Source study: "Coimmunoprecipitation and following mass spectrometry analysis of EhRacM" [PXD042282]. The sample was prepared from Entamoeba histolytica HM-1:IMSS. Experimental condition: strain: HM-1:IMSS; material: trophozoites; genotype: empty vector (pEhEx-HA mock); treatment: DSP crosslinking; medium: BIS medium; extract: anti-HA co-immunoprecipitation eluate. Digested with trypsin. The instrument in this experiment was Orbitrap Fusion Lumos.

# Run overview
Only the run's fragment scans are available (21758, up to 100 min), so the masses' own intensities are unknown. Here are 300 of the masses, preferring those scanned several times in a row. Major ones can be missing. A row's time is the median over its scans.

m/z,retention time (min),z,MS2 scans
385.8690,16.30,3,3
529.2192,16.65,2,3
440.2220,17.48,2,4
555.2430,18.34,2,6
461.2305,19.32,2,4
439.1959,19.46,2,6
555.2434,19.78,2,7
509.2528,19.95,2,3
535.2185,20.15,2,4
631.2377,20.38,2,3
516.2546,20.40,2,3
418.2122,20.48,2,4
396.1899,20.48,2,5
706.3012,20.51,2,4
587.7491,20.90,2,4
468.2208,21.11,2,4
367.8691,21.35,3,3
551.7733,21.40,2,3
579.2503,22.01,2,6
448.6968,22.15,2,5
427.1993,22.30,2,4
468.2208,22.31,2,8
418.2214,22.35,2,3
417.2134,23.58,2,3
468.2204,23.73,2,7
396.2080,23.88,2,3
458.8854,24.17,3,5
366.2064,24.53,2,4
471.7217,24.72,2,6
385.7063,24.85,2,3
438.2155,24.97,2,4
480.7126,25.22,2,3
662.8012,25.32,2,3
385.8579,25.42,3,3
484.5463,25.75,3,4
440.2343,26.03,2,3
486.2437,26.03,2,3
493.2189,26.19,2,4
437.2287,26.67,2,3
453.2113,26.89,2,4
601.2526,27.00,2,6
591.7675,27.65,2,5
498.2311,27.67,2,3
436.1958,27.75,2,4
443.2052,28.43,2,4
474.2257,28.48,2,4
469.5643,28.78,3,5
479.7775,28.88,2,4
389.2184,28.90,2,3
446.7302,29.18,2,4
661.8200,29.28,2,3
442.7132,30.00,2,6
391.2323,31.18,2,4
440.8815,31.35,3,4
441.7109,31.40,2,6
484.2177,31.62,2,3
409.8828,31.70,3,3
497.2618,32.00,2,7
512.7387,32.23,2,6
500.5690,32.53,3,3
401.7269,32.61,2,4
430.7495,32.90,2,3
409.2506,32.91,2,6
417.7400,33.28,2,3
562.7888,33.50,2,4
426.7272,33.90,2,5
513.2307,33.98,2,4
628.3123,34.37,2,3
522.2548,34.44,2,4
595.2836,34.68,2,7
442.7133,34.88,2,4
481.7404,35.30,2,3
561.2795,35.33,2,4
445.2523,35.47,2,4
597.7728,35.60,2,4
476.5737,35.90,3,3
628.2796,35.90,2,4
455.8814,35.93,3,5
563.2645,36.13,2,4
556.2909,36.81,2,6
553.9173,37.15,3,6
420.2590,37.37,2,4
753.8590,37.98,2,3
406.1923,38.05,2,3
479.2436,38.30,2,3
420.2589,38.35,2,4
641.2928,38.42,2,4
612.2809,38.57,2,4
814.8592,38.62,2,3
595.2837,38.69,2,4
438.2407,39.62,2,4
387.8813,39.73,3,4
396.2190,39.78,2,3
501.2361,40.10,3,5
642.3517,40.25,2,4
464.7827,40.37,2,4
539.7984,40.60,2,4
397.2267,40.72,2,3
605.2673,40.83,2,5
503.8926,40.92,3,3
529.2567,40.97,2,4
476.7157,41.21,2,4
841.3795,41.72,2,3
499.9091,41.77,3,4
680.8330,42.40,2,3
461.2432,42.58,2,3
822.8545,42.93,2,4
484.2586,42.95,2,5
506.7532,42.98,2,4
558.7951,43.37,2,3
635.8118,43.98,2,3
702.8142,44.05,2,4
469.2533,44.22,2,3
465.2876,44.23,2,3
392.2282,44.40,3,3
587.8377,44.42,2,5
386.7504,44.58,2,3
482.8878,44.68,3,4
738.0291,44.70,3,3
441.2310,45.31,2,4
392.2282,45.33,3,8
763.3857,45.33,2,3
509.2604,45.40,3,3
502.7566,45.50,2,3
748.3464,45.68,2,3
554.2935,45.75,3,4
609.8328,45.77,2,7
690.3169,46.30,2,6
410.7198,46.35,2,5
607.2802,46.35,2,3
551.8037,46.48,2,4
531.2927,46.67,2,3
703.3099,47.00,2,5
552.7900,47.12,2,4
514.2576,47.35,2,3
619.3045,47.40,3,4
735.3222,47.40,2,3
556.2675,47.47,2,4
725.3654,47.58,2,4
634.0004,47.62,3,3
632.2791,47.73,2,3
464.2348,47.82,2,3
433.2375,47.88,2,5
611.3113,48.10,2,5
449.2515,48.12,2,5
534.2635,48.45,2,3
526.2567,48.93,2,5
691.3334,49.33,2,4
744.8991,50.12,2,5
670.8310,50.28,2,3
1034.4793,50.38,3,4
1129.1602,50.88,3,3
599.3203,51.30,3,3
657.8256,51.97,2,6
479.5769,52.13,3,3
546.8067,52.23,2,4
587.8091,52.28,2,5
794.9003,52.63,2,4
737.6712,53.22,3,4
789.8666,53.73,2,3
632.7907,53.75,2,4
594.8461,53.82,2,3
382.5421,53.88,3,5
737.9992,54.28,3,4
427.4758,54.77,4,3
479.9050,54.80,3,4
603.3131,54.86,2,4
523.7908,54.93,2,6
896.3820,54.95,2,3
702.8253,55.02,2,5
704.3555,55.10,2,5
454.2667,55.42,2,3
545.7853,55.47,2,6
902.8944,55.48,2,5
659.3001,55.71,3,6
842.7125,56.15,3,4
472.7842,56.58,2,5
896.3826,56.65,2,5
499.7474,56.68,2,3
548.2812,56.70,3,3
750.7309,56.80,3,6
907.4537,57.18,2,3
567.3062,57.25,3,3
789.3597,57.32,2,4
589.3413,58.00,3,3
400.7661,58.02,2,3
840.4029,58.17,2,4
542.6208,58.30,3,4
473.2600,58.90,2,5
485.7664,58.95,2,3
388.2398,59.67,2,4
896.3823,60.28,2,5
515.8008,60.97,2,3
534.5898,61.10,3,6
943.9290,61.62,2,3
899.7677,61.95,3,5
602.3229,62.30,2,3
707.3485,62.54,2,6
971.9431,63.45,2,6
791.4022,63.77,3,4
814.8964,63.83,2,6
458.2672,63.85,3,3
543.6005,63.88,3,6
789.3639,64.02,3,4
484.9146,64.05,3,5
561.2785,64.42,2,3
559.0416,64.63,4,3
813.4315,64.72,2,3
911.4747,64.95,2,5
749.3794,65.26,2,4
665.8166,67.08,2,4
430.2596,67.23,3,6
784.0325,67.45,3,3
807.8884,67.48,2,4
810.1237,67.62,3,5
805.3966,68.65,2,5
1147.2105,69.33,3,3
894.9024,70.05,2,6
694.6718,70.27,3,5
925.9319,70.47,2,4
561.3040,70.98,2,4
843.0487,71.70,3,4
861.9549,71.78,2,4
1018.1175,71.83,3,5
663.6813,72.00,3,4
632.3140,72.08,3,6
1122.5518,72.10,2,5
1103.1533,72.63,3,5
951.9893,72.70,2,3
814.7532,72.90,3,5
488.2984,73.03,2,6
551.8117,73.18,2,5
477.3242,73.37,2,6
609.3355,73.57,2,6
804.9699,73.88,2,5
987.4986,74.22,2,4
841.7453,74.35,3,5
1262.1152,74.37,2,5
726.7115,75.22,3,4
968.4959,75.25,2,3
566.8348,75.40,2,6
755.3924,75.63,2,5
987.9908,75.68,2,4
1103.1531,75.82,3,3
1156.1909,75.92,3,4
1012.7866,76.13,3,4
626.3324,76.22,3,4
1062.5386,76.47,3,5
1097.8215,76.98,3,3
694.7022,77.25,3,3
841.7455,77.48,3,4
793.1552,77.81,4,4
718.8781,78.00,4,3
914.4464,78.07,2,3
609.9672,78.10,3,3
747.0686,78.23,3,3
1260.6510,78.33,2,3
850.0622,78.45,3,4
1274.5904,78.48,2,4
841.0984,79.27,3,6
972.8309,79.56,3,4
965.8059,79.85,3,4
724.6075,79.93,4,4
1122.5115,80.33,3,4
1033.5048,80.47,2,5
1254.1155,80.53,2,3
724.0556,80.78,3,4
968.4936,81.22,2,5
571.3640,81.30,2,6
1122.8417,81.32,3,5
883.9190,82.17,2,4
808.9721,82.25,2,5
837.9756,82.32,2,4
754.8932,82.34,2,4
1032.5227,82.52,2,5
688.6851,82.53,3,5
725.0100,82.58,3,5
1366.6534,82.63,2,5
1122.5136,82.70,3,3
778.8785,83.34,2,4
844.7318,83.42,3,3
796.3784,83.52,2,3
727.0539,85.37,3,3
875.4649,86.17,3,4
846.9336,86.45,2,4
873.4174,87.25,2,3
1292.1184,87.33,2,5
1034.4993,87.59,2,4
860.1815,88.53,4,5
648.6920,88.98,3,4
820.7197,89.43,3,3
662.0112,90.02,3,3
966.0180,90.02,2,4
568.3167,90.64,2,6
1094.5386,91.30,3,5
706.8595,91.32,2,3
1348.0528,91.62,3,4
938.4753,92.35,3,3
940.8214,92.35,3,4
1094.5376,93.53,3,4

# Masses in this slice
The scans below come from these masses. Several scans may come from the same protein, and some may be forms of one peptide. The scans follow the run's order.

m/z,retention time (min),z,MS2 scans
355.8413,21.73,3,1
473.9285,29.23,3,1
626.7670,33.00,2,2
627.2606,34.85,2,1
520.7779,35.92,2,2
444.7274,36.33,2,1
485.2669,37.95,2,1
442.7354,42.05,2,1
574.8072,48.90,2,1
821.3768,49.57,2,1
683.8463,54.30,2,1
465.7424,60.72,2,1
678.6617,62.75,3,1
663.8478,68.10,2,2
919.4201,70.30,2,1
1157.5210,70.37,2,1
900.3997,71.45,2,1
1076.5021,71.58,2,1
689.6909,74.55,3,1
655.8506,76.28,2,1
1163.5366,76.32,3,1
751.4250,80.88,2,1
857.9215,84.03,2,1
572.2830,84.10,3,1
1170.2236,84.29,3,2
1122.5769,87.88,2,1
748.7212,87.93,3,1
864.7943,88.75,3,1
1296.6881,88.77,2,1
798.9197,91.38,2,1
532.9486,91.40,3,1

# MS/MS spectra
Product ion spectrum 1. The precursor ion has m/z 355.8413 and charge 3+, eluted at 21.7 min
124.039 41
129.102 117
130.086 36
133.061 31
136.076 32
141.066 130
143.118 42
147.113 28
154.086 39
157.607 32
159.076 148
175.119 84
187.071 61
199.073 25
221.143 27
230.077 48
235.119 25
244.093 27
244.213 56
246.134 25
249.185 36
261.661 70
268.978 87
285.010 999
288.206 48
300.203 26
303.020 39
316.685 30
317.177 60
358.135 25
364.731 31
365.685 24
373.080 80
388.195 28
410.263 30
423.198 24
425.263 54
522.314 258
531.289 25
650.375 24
Putative peptide: GENDQPHLR - firm, 99%
Interpreted peaks: 522.314 -> y4, 159.076 -> a2, 175.119 -> y1, 261.661 -> y4^2+, 187.071 -> b2, 317.177 -> y5-NH3^2+, 425.263 -> y3, 288.206 -> y2, 358.135 -> internal-NDQ, 650.375 -> y5

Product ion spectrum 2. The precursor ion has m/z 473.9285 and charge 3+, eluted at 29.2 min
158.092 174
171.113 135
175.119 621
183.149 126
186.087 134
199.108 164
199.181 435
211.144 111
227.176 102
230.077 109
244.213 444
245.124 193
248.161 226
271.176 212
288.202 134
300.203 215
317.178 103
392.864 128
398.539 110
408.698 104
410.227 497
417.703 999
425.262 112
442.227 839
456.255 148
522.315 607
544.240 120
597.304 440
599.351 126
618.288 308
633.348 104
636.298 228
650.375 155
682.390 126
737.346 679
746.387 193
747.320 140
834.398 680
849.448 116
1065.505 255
Compared with scan 1, the neutral mass is about 354.26 Da heavier. The peaks in common include that scan's y1, y2, y3, y4 and y5.
Putative peptide: ILKGENDQPHLR - firm, 99%
Interpreted peaks: 175.119 -> y1, 522.315 -> y4, 597.304 -> y10^2+, 199.181 -> a2, 1065.505 -> y9, 271.176 -> y2-NH3, 158.092 -> y1-NH3, 650.375 -> y5, 288.202 -> y2, 425.262 -> y3, 398.539 -> y10^3+, 633.348 -> y5-NH3, 317.178 -> y5-NH3^2+, 227.176 -> b2

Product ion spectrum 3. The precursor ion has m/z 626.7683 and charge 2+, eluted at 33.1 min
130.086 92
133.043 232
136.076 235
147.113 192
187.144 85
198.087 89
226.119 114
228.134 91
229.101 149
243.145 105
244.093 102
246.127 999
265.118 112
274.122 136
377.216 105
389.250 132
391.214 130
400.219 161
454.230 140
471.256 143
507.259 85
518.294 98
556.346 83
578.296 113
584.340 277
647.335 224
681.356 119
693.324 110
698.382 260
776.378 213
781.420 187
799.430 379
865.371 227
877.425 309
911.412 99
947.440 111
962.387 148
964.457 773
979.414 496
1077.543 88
Putative peptide: C[Carbamidomethyl]LNGDDAC[Carbamidomethyl]SIK - firm, 99%
Interpreted peaks: 246.127 -> a2, 979.414 -> y9, 133.043 -> a1, 865.371 -> y8, 147.113 -> y1, 962.387 -> y9-NH3, 274.122 -> b2, 578.296 -> y5, 693.324 -> y6, 130.086 -> y1-NH3, 507.259 -> y4

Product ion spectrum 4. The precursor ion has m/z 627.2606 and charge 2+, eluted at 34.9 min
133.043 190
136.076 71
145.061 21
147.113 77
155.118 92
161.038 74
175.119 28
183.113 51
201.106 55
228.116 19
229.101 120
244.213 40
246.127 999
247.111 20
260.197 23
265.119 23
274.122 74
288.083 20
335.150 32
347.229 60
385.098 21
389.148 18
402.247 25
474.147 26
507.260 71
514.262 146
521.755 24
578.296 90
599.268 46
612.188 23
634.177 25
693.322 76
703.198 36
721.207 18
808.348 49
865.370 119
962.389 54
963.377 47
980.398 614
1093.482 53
Relative to scan 3, this peptide measures about 0.98 Da heavier. The peaks in common include that scan's b2, y1, y4, y5, y6 and y8. Moved by the same mass: scan 3's y9 to 980.398.
Putative peptide: C[Carbamidomethyl]LN[Deamidated]GDDAC[Carbamidomethyl]SIK - firm, 99%
Interpreted peaks: 246.127 -> a2, 980.398 -> y9, 133.043 -> a1, 865.370 -> y8, 578.296 -> y5, 147.113 -> y1, 693.322 -> y6, 274.122 -> b2, 507.260 -> y4, 347.229 -> y3, 962.389 -> y9-H2O, 1093.482 -> y10, 808.348 -> y7, 963.377 -> y9-NH3, 260.197 -> y2, 288.083 -> internal-N[Deamidated]GD, 389.148 -> b3

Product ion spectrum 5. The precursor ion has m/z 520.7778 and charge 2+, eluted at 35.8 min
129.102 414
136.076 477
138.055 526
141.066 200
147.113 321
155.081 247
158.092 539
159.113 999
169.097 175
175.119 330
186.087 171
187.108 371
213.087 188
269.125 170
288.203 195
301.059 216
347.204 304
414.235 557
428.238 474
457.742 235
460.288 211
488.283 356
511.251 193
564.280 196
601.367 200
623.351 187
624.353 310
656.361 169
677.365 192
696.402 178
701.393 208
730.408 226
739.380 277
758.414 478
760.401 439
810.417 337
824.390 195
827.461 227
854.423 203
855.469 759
Putative peptide: NAPGNVAEIR - firm, 99%
Interpreted peaks: 855.469 -> y8, 158.092 -> a2, 758.414 -> y7, 428.238 -> y8^2+, 488.283 -> y4, 175.119 -> y1, 701.393 -> y6, 288.203 -> y2, 186.087 -> b2, 269.125 -> internal-PGN

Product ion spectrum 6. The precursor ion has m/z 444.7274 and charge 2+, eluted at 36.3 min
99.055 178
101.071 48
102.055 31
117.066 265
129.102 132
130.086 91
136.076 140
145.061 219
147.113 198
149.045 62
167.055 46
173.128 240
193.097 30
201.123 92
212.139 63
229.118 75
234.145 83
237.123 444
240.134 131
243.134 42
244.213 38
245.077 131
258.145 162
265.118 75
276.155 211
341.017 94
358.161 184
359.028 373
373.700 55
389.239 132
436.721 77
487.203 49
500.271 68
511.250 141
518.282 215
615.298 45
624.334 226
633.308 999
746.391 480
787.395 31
Putative peptide: TYLGGYSK - firm, 99%
Interpreted peaks: 237.123 -> a2, 624.334 -> y6, 147.113 -> y1, 511.250 -> y5, 136.076 -> immonium Y, 129.102 -> y1-H2O, 130.086 -> y1-NH3, 234.145 -> y2, 265.118 -> b2, 787.395 -> y7
Probably mixed in: GSLDEIEK/2 at m/z 445.73, with 145.061 -> b2, 258.145 -> b3, 276.155 -> y2, 389.239 -> y3, 518.282 -> y4, 615.298 -> b6, 633.308 -> y5, 746.391 -> y6

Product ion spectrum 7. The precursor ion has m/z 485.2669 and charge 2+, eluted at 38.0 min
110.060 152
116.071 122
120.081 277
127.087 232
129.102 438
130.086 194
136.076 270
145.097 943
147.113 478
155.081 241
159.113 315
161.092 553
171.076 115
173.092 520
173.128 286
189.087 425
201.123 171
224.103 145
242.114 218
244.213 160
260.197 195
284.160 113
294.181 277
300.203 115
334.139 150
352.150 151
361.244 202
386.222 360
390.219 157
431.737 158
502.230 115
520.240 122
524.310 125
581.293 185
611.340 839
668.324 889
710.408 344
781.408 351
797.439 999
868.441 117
Putative peptide: ATSVSYTIK - firm, 99%
Interpreted peaks: 797.439 -> y7, 145.097 -> a2, 611.340 -> y5, 161.092 -> internal-TS-CO, 173.092 -> b2, 147.113 -> y1, 129.102 -> y1-H2O, 189.087 -> internal-TS, 710.408 -> y6, 136.076 -> immonium Y, 155.081 -> b2-H2O, 242.114 -> b3-H2O, 361.244 -> y3, 260.197 -> y2, 130.086 -> y1-NH3, 390.219 -> y7-H2O^2+, 352.150 -> internal-SYT, 334.139 -> internal-SYT-H2O, 524.310 -> y4, 171.076 -> internal-TS-H2O

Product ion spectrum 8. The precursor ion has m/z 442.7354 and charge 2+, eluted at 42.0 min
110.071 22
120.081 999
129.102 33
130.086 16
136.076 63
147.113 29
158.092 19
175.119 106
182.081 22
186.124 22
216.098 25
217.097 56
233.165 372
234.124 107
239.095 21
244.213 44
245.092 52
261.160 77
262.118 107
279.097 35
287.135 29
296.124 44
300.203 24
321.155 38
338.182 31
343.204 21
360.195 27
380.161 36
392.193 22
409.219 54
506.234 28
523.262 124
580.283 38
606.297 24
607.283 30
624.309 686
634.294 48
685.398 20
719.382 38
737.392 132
Putative peptide: FLTNAYR - firm, 99%
Interpreted peaks: 120.081 -> immonium F, 624.309 -> y5, 233.165 -> a2, 737.392 -> y6, 523.262 -> y4, 175.119 -> y1, 261.160 -> b2, 136.076 -> immonium Y, 409.219 -> y3, 719.382 -> y6-H2O, 321.155 -> y2-NH3, 338.182 -> y2, 607.283 -> y5-NH3, 287.135 -> internal-TNA, 506.234 -> y4-NH3, 360.195 -> y6-H2O^2+, 216.098 -> internal-TN, 606.297 -> y5-H2O, 392.193 -> y3-NH3, 158.092 -> y1-NH3

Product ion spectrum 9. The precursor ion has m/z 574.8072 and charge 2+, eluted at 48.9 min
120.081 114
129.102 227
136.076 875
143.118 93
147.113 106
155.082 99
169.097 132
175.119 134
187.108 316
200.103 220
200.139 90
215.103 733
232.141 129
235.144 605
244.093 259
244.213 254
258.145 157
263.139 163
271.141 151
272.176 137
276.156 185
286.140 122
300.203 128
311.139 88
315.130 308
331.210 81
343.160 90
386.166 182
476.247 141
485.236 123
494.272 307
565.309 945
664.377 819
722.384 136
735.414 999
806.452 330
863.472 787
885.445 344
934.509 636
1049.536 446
Putative peptide: VDAGAAVAYVGR - firm, 99%
Interpreted peaks: 735.414 -> y7, 565.309 -> y5, 136.076 -> immonium Y, 664.377 -> y6, 863.472 -> y9, 215.103 -> b2, 934.509 -> y10, 235.144 -> internal-YV-CO, 1049.536 -> y11, 806.452 -> y8, 187.108 -> a2, 315.130 -> internal-DAGA, 494.272 -> y4, 244.093 -> internal-DAG, 200.103 -> internal-AGA, 263.139 -> internal-YV, 258.145 -> a3, 271.141 -> internal-AGAA, 175.119 -> y1, 232.141 -> y2, 485.236 -> b6, 286.140 -> b3, 343.160 -> b4, 331.210 -> y3

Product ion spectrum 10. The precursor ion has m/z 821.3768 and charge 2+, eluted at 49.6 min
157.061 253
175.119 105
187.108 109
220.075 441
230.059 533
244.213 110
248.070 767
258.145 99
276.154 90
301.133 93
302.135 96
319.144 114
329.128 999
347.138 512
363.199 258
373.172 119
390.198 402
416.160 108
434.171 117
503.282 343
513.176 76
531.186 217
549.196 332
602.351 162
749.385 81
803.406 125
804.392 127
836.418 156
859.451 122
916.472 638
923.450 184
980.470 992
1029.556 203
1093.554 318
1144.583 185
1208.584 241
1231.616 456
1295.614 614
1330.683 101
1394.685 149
Putative peptide: C[Carbamidomethyl]SVSDIGSSM[Oxidation]VLNEK - firm, 99%
Interpreted peaks: 329.128 -> b3-H2O, 980.470 -> y9, 248.070 -> b2, 916.472 -> y9-CH4SO, 1295.614 -> y12, 230.059 -> b2-H2O, 347.138 -> b3, 1231.616 -> y12-CH4SO, 220.075 -> a2, 390.198 -> y3, 503.282 -> y4, 549.196 -> b5, 1093.554 -> y10, 1208.584 -> y11, 531.186 -> b5-H2O, 1029.556 -> y10-CH4SO, 1144.583 -> y11-CH4SO, 923.450 -> y8, 602.351 -> y5, 836.418 -> y7, 1394.685 -> y13, 859.451 -> y8-CH4SO, 373.172 -> y3-NH3, 434.171 -> b4, 319.144 -> a3, 187.108 -> internal-SV, 416.160 -> b4-H2O, 1330.683 -> y13-CH4SO, 258.145 -> y2-H2O, 302.135 -> internal-VSD, 276.154 -> y2, 749.385 -> y6

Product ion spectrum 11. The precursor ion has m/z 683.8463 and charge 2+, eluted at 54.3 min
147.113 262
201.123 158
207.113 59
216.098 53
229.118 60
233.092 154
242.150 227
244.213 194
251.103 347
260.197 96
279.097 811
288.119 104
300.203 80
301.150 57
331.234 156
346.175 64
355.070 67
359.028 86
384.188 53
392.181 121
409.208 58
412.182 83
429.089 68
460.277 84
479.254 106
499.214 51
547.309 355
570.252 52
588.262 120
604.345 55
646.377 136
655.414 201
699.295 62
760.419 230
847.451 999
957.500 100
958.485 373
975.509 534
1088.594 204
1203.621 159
Putative peptide: YDIQSNVSEAIK - firm, 99%
Interpreted peaks: 847.451 -> y8, 279.097 -> b2, 975.509 -> y9, 958.485 -> y9-NH3, 547.309 -> y5, 251.103 -> a2, 147.113 -> y1, 760.419 -> y7, 242.150 -> internal-IQ, 1088.594 -> y10, 1203.621 -> y11, 201.123 -> internal-DI-CO, 331.234 -> y3, 646.377 -> y6, 392.181 -> b3, 479.254 -> y9-H2O^2+, 288.119 -> internal-SEA, 957.500 -> y9-H2O, 260.197 -> y2, 460.277 -> y4, 229.118 -> internal-DI, 301.150 -> internal-SNV, 216.098 -> internal-QS

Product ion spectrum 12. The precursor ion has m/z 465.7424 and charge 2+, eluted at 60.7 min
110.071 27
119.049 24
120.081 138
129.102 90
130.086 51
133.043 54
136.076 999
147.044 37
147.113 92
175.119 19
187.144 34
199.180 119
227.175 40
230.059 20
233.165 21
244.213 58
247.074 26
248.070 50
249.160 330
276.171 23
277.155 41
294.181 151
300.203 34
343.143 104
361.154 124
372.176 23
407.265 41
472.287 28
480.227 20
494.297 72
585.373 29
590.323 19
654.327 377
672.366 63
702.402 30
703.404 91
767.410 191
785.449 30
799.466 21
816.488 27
Putative peptide: YLC[Carbamidomethyl]SLFK - firm, 99%
Interpreted peaks: 136.076 -> immonium Y, 654.327 -> y5, 249.160 -> a2, 767.410 -> y6, 294.181 -> y2, 120.081 -> immonium F, 361.154 -> internal-LC[Carbamidomethyl]S, 343.143 -> internal-LC[Carbamidomethyl]S-H2O, 147.113 -> y1, 129.102 -> y1-H2O, 494.297 -> y4, 133.043 -> immonium C(cam), 130.086 -> y1-NH3, 248.070 -> internal-C[Carbamidomethyl]S, 277.155 -> b2, 407.265 -> y3, 276.171 -> y2-H2O, 230.059 -> internal-C[Carbamidomethyl]S-H2O

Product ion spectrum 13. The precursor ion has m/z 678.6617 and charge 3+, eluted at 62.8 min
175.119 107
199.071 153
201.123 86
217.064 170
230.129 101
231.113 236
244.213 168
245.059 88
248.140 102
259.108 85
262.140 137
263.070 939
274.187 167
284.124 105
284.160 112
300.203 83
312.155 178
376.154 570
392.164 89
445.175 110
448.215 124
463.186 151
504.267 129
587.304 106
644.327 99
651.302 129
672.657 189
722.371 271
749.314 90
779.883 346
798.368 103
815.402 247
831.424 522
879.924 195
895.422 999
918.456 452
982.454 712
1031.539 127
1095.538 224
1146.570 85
Putative peptide: QFEAN[Deamidated]GVNWEADRLEVR - firm, 99%
Interpreted peaks: 779.883 -> y13^2+, 722.371 -> y12^2+, 815.402 -> y14^2+, 879.924 -> y15^2+, 672.657 -> precursor-H2O^3+, 274.187 -> y2, 463.186 -> internal-FEAN[Deamidated], 175.119 -> y1, 587.304 -> y9^2+, 248.140 -> a2, 644.327 -> y10^2+, 259.108 -> b2-NH3

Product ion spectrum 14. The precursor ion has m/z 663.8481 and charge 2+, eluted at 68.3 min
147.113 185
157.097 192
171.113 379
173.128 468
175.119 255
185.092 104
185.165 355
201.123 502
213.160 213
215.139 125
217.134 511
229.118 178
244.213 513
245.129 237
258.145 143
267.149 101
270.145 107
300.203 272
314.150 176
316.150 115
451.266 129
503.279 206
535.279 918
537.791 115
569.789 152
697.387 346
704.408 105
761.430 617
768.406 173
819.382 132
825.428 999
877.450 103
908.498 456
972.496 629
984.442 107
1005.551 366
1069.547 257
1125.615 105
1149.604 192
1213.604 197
Putative peptide: IGSPFGGM[Oxidation]IYLR - firm, 99%
Interpreted peaks: 825.428 -> y7, 535.279 -> y9^2+, 972.496 -> y8, 761.430 -> y7-CH4SO, 908.498 -> y8-CH4SO, 171.113 -> b2, 1005.551 -> y9-CH4SO, 1069.547 -> y9, 175.119 -> y1, 503.279 -> y9-CH4SO^2+, 1213.604 -> y11, 1149.604 -> y11-CH4SO, 768.406 -> y6, 569.789 -> y10-H2O^2+, 258.145 -> b3, 451.266 -> y3, 704.408 -> y6-CH4SO

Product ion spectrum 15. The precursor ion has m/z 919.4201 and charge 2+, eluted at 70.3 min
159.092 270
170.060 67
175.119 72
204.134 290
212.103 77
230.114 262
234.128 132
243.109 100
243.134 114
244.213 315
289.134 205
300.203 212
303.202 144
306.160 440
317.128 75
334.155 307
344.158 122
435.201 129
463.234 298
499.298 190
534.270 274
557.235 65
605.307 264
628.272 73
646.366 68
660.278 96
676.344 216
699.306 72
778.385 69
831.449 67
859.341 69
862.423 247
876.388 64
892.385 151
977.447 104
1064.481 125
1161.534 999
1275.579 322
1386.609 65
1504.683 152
Putative peptide: WFTQNPSDWAAAC[Carbamidomethyl]VGK - firm, 99%
Interpreted peaks: 1161.534 -> y11, 306.160 -> a2, 1275.579 -> y12, 334.155 -> b2, 463.234 -> y4, 204.134 -> y2, 534.270 -> y5, 159.092 -> immonium W, 605.307 -> y6, 230.114 -> internal-TQ, 862.423 -> y8, 676.344 -> y7, 1504.683 -> y14, 303.202 -> y3, 435.201 -> b3, 1064.481 -> y10, 344.158 -> internal-TQN, 977.447 -> y9, 243.109 -> internal-QN, 660.278 -> b5-NH3, 212.103 -> internal-NP, 317.128 -> internal-C[Carbamidomethyl]VG, 628.272 -> internal-PSDWAA, 1386.609 -> y13-NH3, 557.235 -> internal-PSDWA

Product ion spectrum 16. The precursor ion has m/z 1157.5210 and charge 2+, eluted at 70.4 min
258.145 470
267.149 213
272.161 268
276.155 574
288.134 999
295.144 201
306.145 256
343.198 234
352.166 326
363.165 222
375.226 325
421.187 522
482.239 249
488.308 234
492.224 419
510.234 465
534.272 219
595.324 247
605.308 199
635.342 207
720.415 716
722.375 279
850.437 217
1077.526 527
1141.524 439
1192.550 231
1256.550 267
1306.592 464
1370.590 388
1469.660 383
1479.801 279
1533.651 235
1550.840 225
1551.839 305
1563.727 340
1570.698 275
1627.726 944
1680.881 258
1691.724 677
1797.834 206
Putative peptide: ASFFGIGTYNDGSM[Oxidation]QSM[Oxidation]LVEK - firm, 99%
Interpreted peaks: 288.134 -> b3-H2O, 1627.726 -> y15-CH4SO, 1691.724 -> y15, 276.155 -> y2, 1077.526 -> y10-CH4SO, 258.145 -> y2-H2O, 510.234 -> b5, 1306.592 -> y12-CH4SO, 1141.524 -> y10, 492.224 -> b5-H2O, 1370.590 -> y12, 1469.660 -> y13-CH4SO, 352.166 -> internal-FFG, 375.226 -> y3, 722.375 -> y6, 1570.698 -> y14-CH4SO, 272.161 -> internal-IGT, 1256.550 -> y11, 306.145 -> b3, 482.239 -> a5, 1533.651 -> y13, 488.308 -> y4, 1192.550 -> y11-CH4SO, 850.437 -> y7, 267.149 -> internal-FF-CO, 635.342 -> y5, 1797.834 -> y17-CH4SO, 295.144 -> internal-FF, 605.308 -> b6-H2O

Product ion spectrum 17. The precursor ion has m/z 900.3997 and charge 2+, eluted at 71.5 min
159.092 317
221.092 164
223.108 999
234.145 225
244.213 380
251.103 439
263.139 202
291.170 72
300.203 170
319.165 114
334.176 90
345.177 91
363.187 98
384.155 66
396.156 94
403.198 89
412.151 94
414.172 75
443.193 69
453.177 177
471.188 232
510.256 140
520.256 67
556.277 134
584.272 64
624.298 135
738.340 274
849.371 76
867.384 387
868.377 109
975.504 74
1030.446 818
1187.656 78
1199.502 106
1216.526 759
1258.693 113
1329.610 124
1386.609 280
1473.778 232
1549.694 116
Putative peptide: SYYGLWYENNFESK - firm, 99%
Interpreted peaks: 223.108 -> a2, 1030.446 -> y8, 1216.526 -> y9, 251.103 -> b2, 867.384 -> y7, 159.092 -> immonium W, 738.340 -> y6, 471.188 -> b4, 234.145 -> y2, 453.177 -> b4-H2O, 221.092 -> internal-YG, 510.256 -> y4, 624.298 -> y5, 556.277 -> a5, 1329.610 -> y10, 1549.694 -> y12, 1199.502 -> y9-NH3, 363.187 -> y3, 396.156 -> b3-H2O, 345.177 -> y3-H2O, 334.176 -> internal-YGL, 849.371 -> y7-H2O, 443.193 -> a4, 520.256 -> internal-YGLW, 384.155 -> internal-YYG, 584.272 -> b5

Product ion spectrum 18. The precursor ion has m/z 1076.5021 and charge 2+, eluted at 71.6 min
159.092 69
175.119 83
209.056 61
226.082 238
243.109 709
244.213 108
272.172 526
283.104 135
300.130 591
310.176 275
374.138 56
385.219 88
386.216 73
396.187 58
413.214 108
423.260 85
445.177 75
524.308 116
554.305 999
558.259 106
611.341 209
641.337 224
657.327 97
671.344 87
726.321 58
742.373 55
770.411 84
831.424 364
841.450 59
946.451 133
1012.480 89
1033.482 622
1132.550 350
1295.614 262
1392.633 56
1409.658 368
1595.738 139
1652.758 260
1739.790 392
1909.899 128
Putative peptide: NQGLSGWNYVSDGYSTIYK - firm, 99%
Interpreted peaks: 243.109 -> b2, 1033.482 -> y9, 300.130 -> b3, 1739.790 -> y15, 1409.658 -> y12, 831.424 -> y7, 1132.550 -> y10, 310.176 -> y2, 1295.614 -> y11, 1652.758 -> y14, 226.082 -> b2-NH3, 611.341 -> y5, 1595.738 -> y13, 283.104 -> b3-NH3, 946.451 -> y8, 1909.899 -> y17, 524.308 -> y4, 413.214 -> b4, 385.219 -> a4, 423.260 -> y3, 159.092 -> immonium W, 726.321 -> b7-NH3, 396.187 -> b4-NH3, 1392.633 -> y12-NH3

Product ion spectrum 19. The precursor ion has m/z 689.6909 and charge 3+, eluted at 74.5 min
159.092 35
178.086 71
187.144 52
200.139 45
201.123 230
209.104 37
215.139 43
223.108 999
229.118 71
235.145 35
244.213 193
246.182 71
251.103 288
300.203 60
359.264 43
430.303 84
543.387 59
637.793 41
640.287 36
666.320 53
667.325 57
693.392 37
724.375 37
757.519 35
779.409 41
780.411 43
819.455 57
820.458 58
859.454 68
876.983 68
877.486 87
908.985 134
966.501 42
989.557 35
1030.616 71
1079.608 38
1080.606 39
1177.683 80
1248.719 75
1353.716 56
Putative peptide: SYVNM[Oxidation]AHAFGTDTLIALVK - firm, 99%
Interpreted peaks: 223.108 -> a2, 251.103 -> b2, 908.985 -> y17^2+, 877.486 -> y17-CH4SO^2+ isotope, 430.303 -> y4, 1177.683 -> y11, 1248.719 -> y12, 1030.616 -> y10, 246.182 -> y2, 859.454 -> y16^2+, 876.983 -> y17-CH4SO^2+, 543.387 -> y5, 187.144 -> internal-TL-CO, 359.264 -> y3, 215.139 -> internal-TL, 209.104 -> internal-AH, 693.392 -> y13^2+, 757.519 -> y7

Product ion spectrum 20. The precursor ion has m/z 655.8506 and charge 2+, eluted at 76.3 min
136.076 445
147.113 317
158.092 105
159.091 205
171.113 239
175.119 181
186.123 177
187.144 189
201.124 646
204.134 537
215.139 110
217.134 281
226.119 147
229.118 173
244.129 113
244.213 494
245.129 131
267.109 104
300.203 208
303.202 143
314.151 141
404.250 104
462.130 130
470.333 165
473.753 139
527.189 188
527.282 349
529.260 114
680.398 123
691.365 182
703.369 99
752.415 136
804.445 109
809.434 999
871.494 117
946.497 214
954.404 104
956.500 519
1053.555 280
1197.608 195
Compared with scan 14, the neutral mass is about 16.00 Da lighter. Shared peaks include that scan's b2 and y1. Shifted by that mass, divided by the ion's charge: scan 14's y6 to 752.415, y7 to 809.434, y8 to 956.500, y9 to 1053.555, y9^2+ to 527.282.
Putative peptide: IGSPFGGMIYLR - firm, 99%
Interpreted peaks: 809.434 -> y7, 956.500 -> y8, 136.076 -> immonium Y, 527.282 -> y9^2+, 1053.555 -> y9, 171.113 -> b2, 1197.608 -> y11, 175.119 -> y1, 752.415 -> y6, 158.092 -> y1-NH3

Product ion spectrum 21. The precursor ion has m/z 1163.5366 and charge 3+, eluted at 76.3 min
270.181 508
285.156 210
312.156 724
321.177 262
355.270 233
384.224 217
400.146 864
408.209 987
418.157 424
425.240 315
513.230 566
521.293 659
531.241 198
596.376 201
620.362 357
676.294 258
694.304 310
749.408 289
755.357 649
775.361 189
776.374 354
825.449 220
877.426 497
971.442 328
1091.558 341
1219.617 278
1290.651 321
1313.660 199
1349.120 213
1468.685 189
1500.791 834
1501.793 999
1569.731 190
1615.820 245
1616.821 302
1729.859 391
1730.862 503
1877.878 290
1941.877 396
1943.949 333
Putative peptide: DTNSIYVPDVITNDPQM[Oxidation]TNEM[Oxidation]DTLEVISSSK - good, 90%
Interpreted peaks: 408.209 -> y4, 400.146 -> b4-H2O, 312.156 -> internal-VPD, 521.293 -> y5, 513.230 -> b5-H2O, 418.157 -> b4, 1941.877 -> y17, 620.362 -> y6, 971.442 -> y17^2+, 1290.651 -> y12-CH4SO, 425.240 -> internal-PDVI, 694.304 -> b6, 1877.878 -> y17-CH4SO, 749.408 -> y7, 321.177 -> y3, 676.294 -> b6-H2O, 531.241 -> b5, 1569.731 -> y14, 775.361 -> b7-H2O, 1468.685 -> y13

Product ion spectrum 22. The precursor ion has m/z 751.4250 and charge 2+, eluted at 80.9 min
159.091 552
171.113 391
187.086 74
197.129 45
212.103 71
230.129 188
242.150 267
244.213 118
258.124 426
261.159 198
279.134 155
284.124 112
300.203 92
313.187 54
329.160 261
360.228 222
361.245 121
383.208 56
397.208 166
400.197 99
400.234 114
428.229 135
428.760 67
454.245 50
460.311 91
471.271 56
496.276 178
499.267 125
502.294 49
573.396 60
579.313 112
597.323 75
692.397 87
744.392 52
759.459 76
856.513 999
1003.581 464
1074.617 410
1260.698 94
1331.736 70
Putative peptide: AVAWAFPGEIVTIK - firm, 99%
Interpreted peaks: 856.513 -> y8, 159.091 -> immonium W, 1003.581 -> y9, 258.124 -> internal-AW, 1074.617 -> y10, 171.113 -> b2, 242.150 -> b3, 329.160 -> internal-AWA, 230.129 -> internal-AW-CO, 496.276 -> internal-PGEIV, 397.208 -> internal-PGEI, 428.229 -> b4, 499.267 -> b5, 361.245 -> y3, 400.234 -> a4, 284.124 -> internal-PGE, 1260.698 -> y11, 460.311 -> y4, 759.459 -> y7, 597.323 -> internal-PGEIVT, 1331.736 -> y12, 428.760 -> y8^2+, 573.396 -> y5, 471.271 -> a5, 502.294 -> y9^2+

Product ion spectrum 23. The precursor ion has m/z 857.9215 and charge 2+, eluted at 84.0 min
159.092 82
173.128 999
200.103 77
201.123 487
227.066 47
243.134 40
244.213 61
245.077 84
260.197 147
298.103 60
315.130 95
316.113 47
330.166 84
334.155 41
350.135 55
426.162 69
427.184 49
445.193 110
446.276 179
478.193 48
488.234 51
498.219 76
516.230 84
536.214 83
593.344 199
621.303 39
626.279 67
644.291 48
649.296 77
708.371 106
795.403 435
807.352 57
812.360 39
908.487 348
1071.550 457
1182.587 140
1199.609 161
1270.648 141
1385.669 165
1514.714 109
Putative peptide: SLEDAQYISDFWLK - firm, 99%
Interpreted peaks: 173.128 -> a2, 201.123 -> b2, 1071.550 -> y8, 795.403 -> y6, 908.487 -> y7, 593.344 -> y4, 446.276 -> y3, 1385.669 -> y11, 1199.609 -> y9, 260.197 -> y2, 1270.648 -> y10, 1182.587 -> y9-NH3, 445.193 -> b4, 1514.714 -> y12, 708.371 -> y5, 315.130 -> internal-DAQ, 516.230 -> b5, 330.166 -> b3, 245.077 -> internal-ED, 536.214 -> internal-SDFW, 159.092 -> immonium W, 200.103 -> internal-AQ, 498.219 -> b5-H2O, 626.279 -> b6-H2O, 298.103 -> internal-EDA-H2O, 807.352 -> b7, 350.135 -> internal-SDF, 488.234 -> a5, 427.184 -> b4-H2O, 644.291 -> b6, 478.193 -> internal-DAQY, 316.113 -> internal-EDA, 227.066 -> internal-ED-H2O, 334.155 -> internal-FW, 243.134 -> internal-LE

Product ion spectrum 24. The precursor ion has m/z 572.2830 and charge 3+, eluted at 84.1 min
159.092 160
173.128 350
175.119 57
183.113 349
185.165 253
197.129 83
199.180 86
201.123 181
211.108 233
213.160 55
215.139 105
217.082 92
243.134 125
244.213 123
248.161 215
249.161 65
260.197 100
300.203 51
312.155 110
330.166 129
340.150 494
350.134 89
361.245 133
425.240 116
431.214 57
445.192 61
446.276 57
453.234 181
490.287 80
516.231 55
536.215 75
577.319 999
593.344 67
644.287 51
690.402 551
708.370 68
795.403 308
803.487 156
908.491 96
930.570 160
Same neutral mass as scan 23, at another charge and at about the same time. The peaks in common include that scan's b5, b6, y2, y3, y4, y5, y6 and y7.
Putative peptide: SLEDAQYISDFWLK - firm, 99%
Interpreted peaks: 173.128 -> a2, 183.113 -> b2-H2O, 795.403 -> y6, 201.123 -> b2, 159.092 -> immonium W, 330.166 -> b3, 312.155 -> b3-H2O, 260.197 -> y2, 908.491 -> y7, 350.134 -> internal-SDF, 536.215 -> internal-SDFW, 708.370 -> y5, 593.344 -> y4, 445.192 -> b4, 446.276 -> y3, 516.231 -> b5, 644.287 -> b6

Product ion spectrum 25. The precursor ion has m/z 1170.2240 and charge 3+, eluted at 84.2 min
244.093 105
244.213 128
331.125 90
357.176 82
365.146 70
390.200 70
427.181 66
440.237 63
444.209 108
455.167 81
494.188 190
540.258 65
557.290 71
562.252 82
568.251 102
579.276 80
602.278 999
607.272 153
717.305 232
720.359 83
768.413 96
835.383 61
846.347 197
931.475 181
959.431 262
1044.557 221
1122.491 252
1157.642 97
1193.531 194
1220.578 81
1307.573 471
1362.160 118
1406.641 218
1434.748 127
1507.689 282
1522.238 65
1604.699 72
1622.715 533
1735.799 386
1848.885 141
Putative peptide: GGNWGISNPGEETNNVM[Oxidation]TSINYILYTNIAGHR - good, 90%
Interpreted peaks: 1044.557 -> y9, 931.475 -> y8, 1434.748 -> y12, 1362.160 -> y24^2+, 568.251 -> b6-NH3, 1157.642 -> y10, 768.413 -> y7, 455.167 -> b5-NH3, 440.237 -> y4

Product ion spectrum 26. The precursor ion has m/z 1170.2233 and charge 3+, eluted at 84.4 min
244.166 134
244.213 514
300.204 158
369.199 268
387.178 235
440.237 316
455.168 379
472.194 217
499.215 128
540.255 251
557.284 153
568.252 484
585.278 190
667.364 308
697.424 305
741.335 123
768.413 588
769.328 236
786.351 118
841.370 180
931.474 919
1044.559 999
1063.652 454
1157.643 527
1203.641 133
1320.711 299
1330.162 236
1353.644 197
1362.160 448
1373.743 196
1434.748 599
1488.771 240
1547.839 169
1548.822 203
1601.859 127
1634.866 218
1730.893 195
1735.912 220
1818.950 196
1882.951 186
The same precursor as scan 25 and at about the same time. Recurring here: that scan's y4, y7, y8, y9, y10, y12 and y24^2+.
Putative peptide: GGNWGISNPGEETNNVM[Oxidation]TSINYILYTNIAGHR - firm, 99%
Interpreted peaks: 1044.559 -> y9, 931.474 -> y8, 1434.748 -> y12, 768.413 -> y7, 1157.643 -> y10, 568.252 -> b6-NH3, 1362.160 -> y24^2+, 455.168 -> b5-NH3, 440.237 -> y4, 667.364 -> y6, 1320.711 -> y11, 369.199 -> y3, 1330.162 -> y24-CH4SO^2+, 769.328 -> b8-NH3, 1735.912 -> y15, 1634.866 -> y14, 472.194 -> b5, 1353.644 -> y24-NH3^2+, 1818.950 -> y16-CH4SO, 585.278 -> b6, 1882.951 -> y16, 1547.839 -> y13, 557.284 -> a6, 786.351 -> b8

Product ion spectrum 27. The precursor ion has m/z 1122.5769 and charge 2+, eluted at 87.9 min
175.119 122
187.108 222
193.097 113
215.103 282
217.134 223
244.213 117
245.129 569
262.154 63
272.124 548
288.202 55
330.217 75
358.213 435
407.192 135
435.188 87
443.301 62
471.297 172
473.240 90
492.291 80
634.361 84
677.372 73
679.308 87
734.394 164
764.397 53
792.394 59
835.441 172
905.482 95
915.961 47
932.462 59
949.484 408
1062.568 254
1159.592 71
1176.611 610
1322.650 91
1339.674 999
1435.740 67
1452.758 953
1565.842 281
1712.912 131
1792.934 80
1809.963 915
Putative peptide: DVGYPFILYNLNTGGQGFIR - firm, 99%
Interpreted peaks: 1339.674 -> y12, 1452.758 -> y13, 1809.963 -> y16, 1176.611 -> y11, 245.129 -> internal-PF, 272.124 -> b3, 358.213 -> internal-PFI, 949.484 -> y9, 215.103 -> b2, 1565.842 -> y14, 1062.568 -> y10, 217.134 -> internal-PF-CO, 187.108 -> a2, 471.297 -> internal-PFIL, 835.441 -> y8, 734.394 -> y7, 407.192 -> a4, 1712.912 -> y15, 175.119 -> y1, 905.482 -> b8, 1322.650 -> y12-NH3, 679.308 -> b6, 435.188 -> b4, 634.361 -> internal-PFILY, 1792.934 -> y16-NH3, 492.291 -> y4, 677.372 -> y6, 1159.592 -> y11-NH3, 1435.740 -> y13-NH3, 792.394 -> b7, 932.462 -> y9-NH3, 288.202 -> y2, 764.397 -> a7

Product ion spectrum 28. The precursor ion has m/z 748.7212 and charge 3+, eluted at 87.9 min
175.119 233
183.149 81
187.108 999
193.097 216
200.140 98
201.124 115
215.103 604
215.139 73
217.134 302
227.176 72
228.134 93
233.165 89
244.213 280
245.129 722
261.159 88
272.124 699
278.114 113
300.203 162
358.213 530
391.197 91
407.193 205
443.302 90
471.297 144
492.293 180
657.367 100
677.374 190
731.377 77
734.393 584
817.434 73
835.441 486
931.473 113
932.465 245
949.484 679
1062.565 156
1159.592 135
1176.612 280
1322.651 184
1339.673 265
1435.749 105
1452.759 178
Same neutral mass as scan 27, at another charge and at about the same time. The peaks in common include scan 27's y6, y7, y8, y9, y10, y11, y12 and y13.
Putative peptide: DVGYPFILYNLNTGGQGFIR - firm, 99%
Interpreted peaks: 187.108 -> a2, 245.129 -> internal-PF, 272.124 -> b3, 949.484 -> y9, 215.103 -> b2, 734.393 -> y7, 358.213 -> internal-PFI, 835.441 -> y8, 217.134 -> internal-PF-CO, 1176.612 -> y11, 1339.673 -> y12, 932.465 -> y9-NH3, 175.119 -> y1, 677.374 -> y6, 1322.651 -> y12-NH3, 492.293 -> y4, 1452.759 -> y13, 1062.565 -> y10, 471.297 -> internal-PFIL, 1159.592 -> y11-NH3, 278.114 -> internal-YN, 931.473 -> y9-H2O, 200.140 -> internal-NL-CO, 228.134 -> internal-NL, 391.197 -> internal-LYN, 233.165 -> internal-FI-CO, 261.159 -> internal-FI, 817.434 -> y8-H2O, 227.176 -> internal-IL

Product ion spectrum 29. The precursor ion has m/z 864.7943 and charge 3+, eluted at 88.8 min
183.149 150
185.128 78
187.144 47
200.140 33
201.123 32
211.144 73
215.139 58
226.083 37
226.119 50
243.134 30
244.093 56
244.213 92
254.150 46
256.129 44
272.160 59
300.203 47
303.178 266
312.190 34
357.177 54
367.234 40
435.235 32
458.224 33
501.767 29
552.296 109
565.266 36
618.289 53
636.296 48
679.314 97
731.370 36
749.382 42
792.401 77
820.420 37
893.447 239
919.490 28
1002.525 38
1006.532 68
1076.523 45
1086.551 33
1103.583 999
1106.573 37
Putative peptide: AISISNYAVTLENIPITLNFDQR - firm, 99%
Interpreted peaks: 1103.583 -> y9, 303.178 -> y2, 893.447 -> y7, 183.149 -> internal-IP-CO, 552.296 -> y9^2+, 679.314 -> y5, 185.128 -> b2, 792.401 -> y6, 211.144 -> internal-IP, 1006.532 -> y8, 272.160 -> b3, 215.139 -> internal-TL, 244.093 -> internal-EN, 357.177 -> internal-LEN, 187.144 -> internal-TL-CO, 254.150 -> b3-H2O, 749.382 -> b7, 367.234 -> b4-H2O, 1002.525 -> b10-H2O, 820.420 -> b8, 226.083 -> internal-EN-H2O, 731.370 -> b7-H2O, 312.190 -> internal-PIT, 1086.551 -> y9-NH3, 458.224 -> internal-TLEN, 201.123 -> internal-IS, 243.134 -> internal-LE, 919.490 -> b9

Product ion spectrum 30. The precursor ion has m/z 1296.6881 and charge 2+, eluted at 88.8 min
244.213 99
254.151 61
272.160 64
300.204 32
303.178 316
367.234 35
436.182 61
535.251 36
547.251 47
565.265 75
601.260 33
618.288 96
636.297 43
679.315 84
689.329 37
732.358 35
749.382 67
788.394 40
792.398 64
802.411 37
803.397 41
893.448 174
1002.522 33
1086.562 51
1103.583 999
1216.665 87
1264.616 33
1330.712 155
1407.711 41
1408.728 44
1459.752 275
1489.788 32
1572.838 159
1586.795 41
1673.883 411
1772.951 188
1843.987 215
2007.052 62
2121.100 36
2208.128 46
Same neutral mass as scan 29, at another charge and at about the same time. Recurring here: that scan's b3, b7, y2, y5, y6, y7 and y9.
Putative peptide: AISISNYAVTLENIPITLNFDQR - firm, 99%
Interpreted peaks: 1103.583 -> y9, 1673.883 -> y14, 303.178 -> y2, 1459.752 -> y12, 1843.987 -> y16, 1772.951 -> y15, 893.448 -> y7, 1572.838 -> y13, 1330.712 -> y11, 1216.665 -> y10, 679.315 -> y5, 749.382 -> b7, 272.160 -> b3, 792.398 -> y6, 2007.052 -> y17, 254.151 -> b3-H2O, 436.182 -> internal-SNYA, 1086.562 -> y9-NH3, 2208.128 -> y19, 803.397 -> b8-NH3, 802.411 -> b8-H2O, 2121.100 -> y18, 367.234 -> b4-H2O, 732.358 -> b7-NH3, 1002.522 -> b10-H2O, 1489.788 -> b14

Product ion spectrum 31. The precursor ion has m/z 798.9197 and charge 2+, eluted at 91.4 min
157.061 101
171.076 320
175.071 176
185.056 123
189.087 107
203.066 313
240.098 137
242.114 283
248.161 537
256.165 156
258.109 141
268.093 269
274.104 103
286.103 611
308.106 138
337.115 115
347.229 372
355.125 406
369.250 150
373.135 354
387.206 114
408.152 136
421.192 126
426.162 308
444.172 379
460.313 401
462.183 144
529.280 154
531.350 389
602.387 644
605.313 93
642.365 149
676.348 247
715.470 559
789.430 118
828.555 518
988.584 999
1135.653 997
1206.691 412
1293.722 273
Putative peptide: DSTSAFC[Carbamidomethyl]LLAALVTK - firm, 99%
Interpreted peaks: 988.584 -> y9, 1135.653 -> y10, 602.387 -> y6, 286.103 -> b3-H2O, 715.470 -> y7, 248.161 -> y2, 828.555 -> y8, 1206.691 -> y11, 460.313 -> y4, 531.350 -> y5, 444.172 -> b5-H2O, 347.229 -> y3, 373.135 -> b4-H2O, 171.076 -> internal-ST-H2O, 203.066 -> b2, 1293.722 -> y12, 175.071 -> a2, 256.165 -> internal-LAA, 369.250 -> internal-LLAA, 462.183 -> b5, 308.106 -> internal-FC[Carbamidomethyl], 421.192 -> internal-FC[Carbamidomethyl]L, 185.056 -> b2-H2O, 387.206 -> internal-C[Carbamidomethyl]LL, 189.087 -> internal-ST

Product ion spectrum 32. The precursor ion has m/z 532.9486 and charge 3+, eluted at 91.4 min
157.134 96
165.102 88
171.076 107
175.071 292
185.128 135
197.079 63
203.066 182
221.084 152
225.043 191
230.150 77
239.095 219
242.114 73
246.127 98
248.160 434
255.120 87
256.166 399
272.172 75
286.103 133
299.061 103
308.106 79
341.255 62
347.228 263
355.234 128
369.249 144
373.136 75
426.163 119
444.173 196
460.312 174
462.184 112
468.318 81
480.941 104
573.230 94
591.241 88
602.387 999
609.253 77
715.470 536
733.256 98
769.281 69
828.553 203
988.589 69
Same neutral mass as scan 31, at another charge and at about the same time. Recurring here: scan 31's b5, y2, y3, y4, y6, y7, y8 and y9.
Putative peptide: DSTSAFC[Carbamidomethyl]LLAALVTK - firm, 99%
Interpreted peaks: 602.387 -> y6, 715.470 -> y7, 248.160 -> y2, 256.166 -> internal-LAA, 175.071 -> a2, 347.228 -> y3, 828.553 -> y8, 444.173 -> b5-H2O, 203.066 -> b2, 460.312 -> y4, 369.249 -> internal-LLAA, 185.128 -> internal-LA, 286.103 -> b3-H2O, 355.234 -> internal-AALV, 462.184 -> b5, 157.134 -> internal-LA-CO, 591.241 -> b6-H2O, 308.106 -> internal-FC[Carbamidomethyl], 230.150 -> y2-H2O, 609.253 -> b6, 373.136 -> b4-H2O, 769.281 -> b7, 988.589 -> y9

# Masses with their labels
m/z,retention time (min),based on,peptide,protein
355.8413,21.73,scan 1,GENDQPHLR,EHI_015380
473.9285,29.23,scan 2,ILKGENDQPHLR,EHI_015380
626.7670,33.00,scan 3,C[Carbamidomethyl]LNGDDAC[Carbamidomethyl]SIK,EHI_015380
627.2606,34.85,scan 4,C[Carbamidomethyl]LN[Deamidated]GDDAC[Carbamidomethyl]SIK,EHI_015380
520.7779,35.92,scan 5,NAPGNVAEIR,EHI_015380
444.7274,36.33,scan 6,TYLGGYSK,EHI_015380
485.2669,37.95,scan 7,ATSVSYTIK,EHI_015380
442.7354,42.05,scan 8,FLTNAYR,EHI_015380
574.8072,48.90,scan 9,VDAGAAVAYVGR,EHI_015380
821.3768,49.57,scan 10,C[Carbamidomethyl]SVSDIGSSM[Oxidation]VLNEK,EHI_015380
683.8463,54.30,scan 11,YDIQSNVSEAIK,EHI_015380
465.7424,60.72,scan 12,YLC[Carbamidomethyl]SLFK,EHI_015380
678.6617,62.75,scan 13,QFEAN[Deamidated]GVNWEADRLEVR,EHI_015380
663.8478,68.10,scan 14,IGSPFGGM[Oxidation]IYLR,EHI_015380
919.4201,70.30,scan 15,WFTQNPSDWAAAC[Carbamidomethyl]VGK,EHI_015380
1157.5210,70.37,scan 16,ASFFGIGTYNDGSM[Oxidation]QSM[Oxidation]LVEK,EHI_015380
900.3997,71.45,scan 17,SYYGLWYENNFESK,EHI_015380
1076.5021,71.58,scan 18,NQGLSGWNYVSDGYSTIYK,EHI_015380
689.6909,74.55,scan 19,SYVNM[Oxidation]AHAFGTDTLIALVK,EHI_015380
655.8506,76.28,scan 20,IGSPFGGMIYLR,EHI_015380
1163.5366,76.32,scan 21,DTNSIYVPDVITNDPQM[Oxidation]TNEM[Oxidation]DTLEVISSSK,EHI_015380
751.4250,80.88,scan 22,AVAWAFPGEIVTIK,EHI_015380
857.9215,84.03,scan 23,SLEDAQYISDFWLK,EHI_015380
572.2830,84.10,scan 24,SLEDAQYISDFWLK,EHI_015380
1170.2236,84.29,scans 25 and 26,GGNWGISNPGEETNNVM[Oxidation]TSINYILYTNIAGHR,EHI_015380
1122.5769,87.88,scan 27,DVGYPFILYNLNTGGQGFIR,EHI_015380
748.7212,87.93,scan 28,DVGYPFILYNLNTGGQGFIR,EHI_015380
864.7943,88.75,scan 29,AISISNYAVTLENIPITLNFDQR,EHI_015380
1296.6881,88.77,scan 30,AISISNYAVTLENIPITLNFDQR,EHI_015380
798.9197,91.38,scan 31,DSTSAFC[Carbamidomethyl]LLAALVTK,EHI_015380
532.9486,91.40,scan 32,DSTSAFC[Carbamidomethyl]LLAALVTK,EHI_015380

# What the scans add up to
- Scans 1, 2, 3, 4, 5, 6, 7, 8, 9, 10, 11, 12, 13, 14, 15, 16, 17, 18, 19, 20, 21, 22, 23, 24, 25, 26, 27, 28, 29, 30, 31 and 32: 25 peptides of Antigenic protein P1 (EHI_015380, P20302). These scans cover residues 41-71, 136-152, 164-177, 238-249, 287-296, 311-375, 401-496, 502-516, 521-539, 587-595, 684-704, 743-750, 764-783, 801-815, 838-844 and 849-859 of its 1113 residues.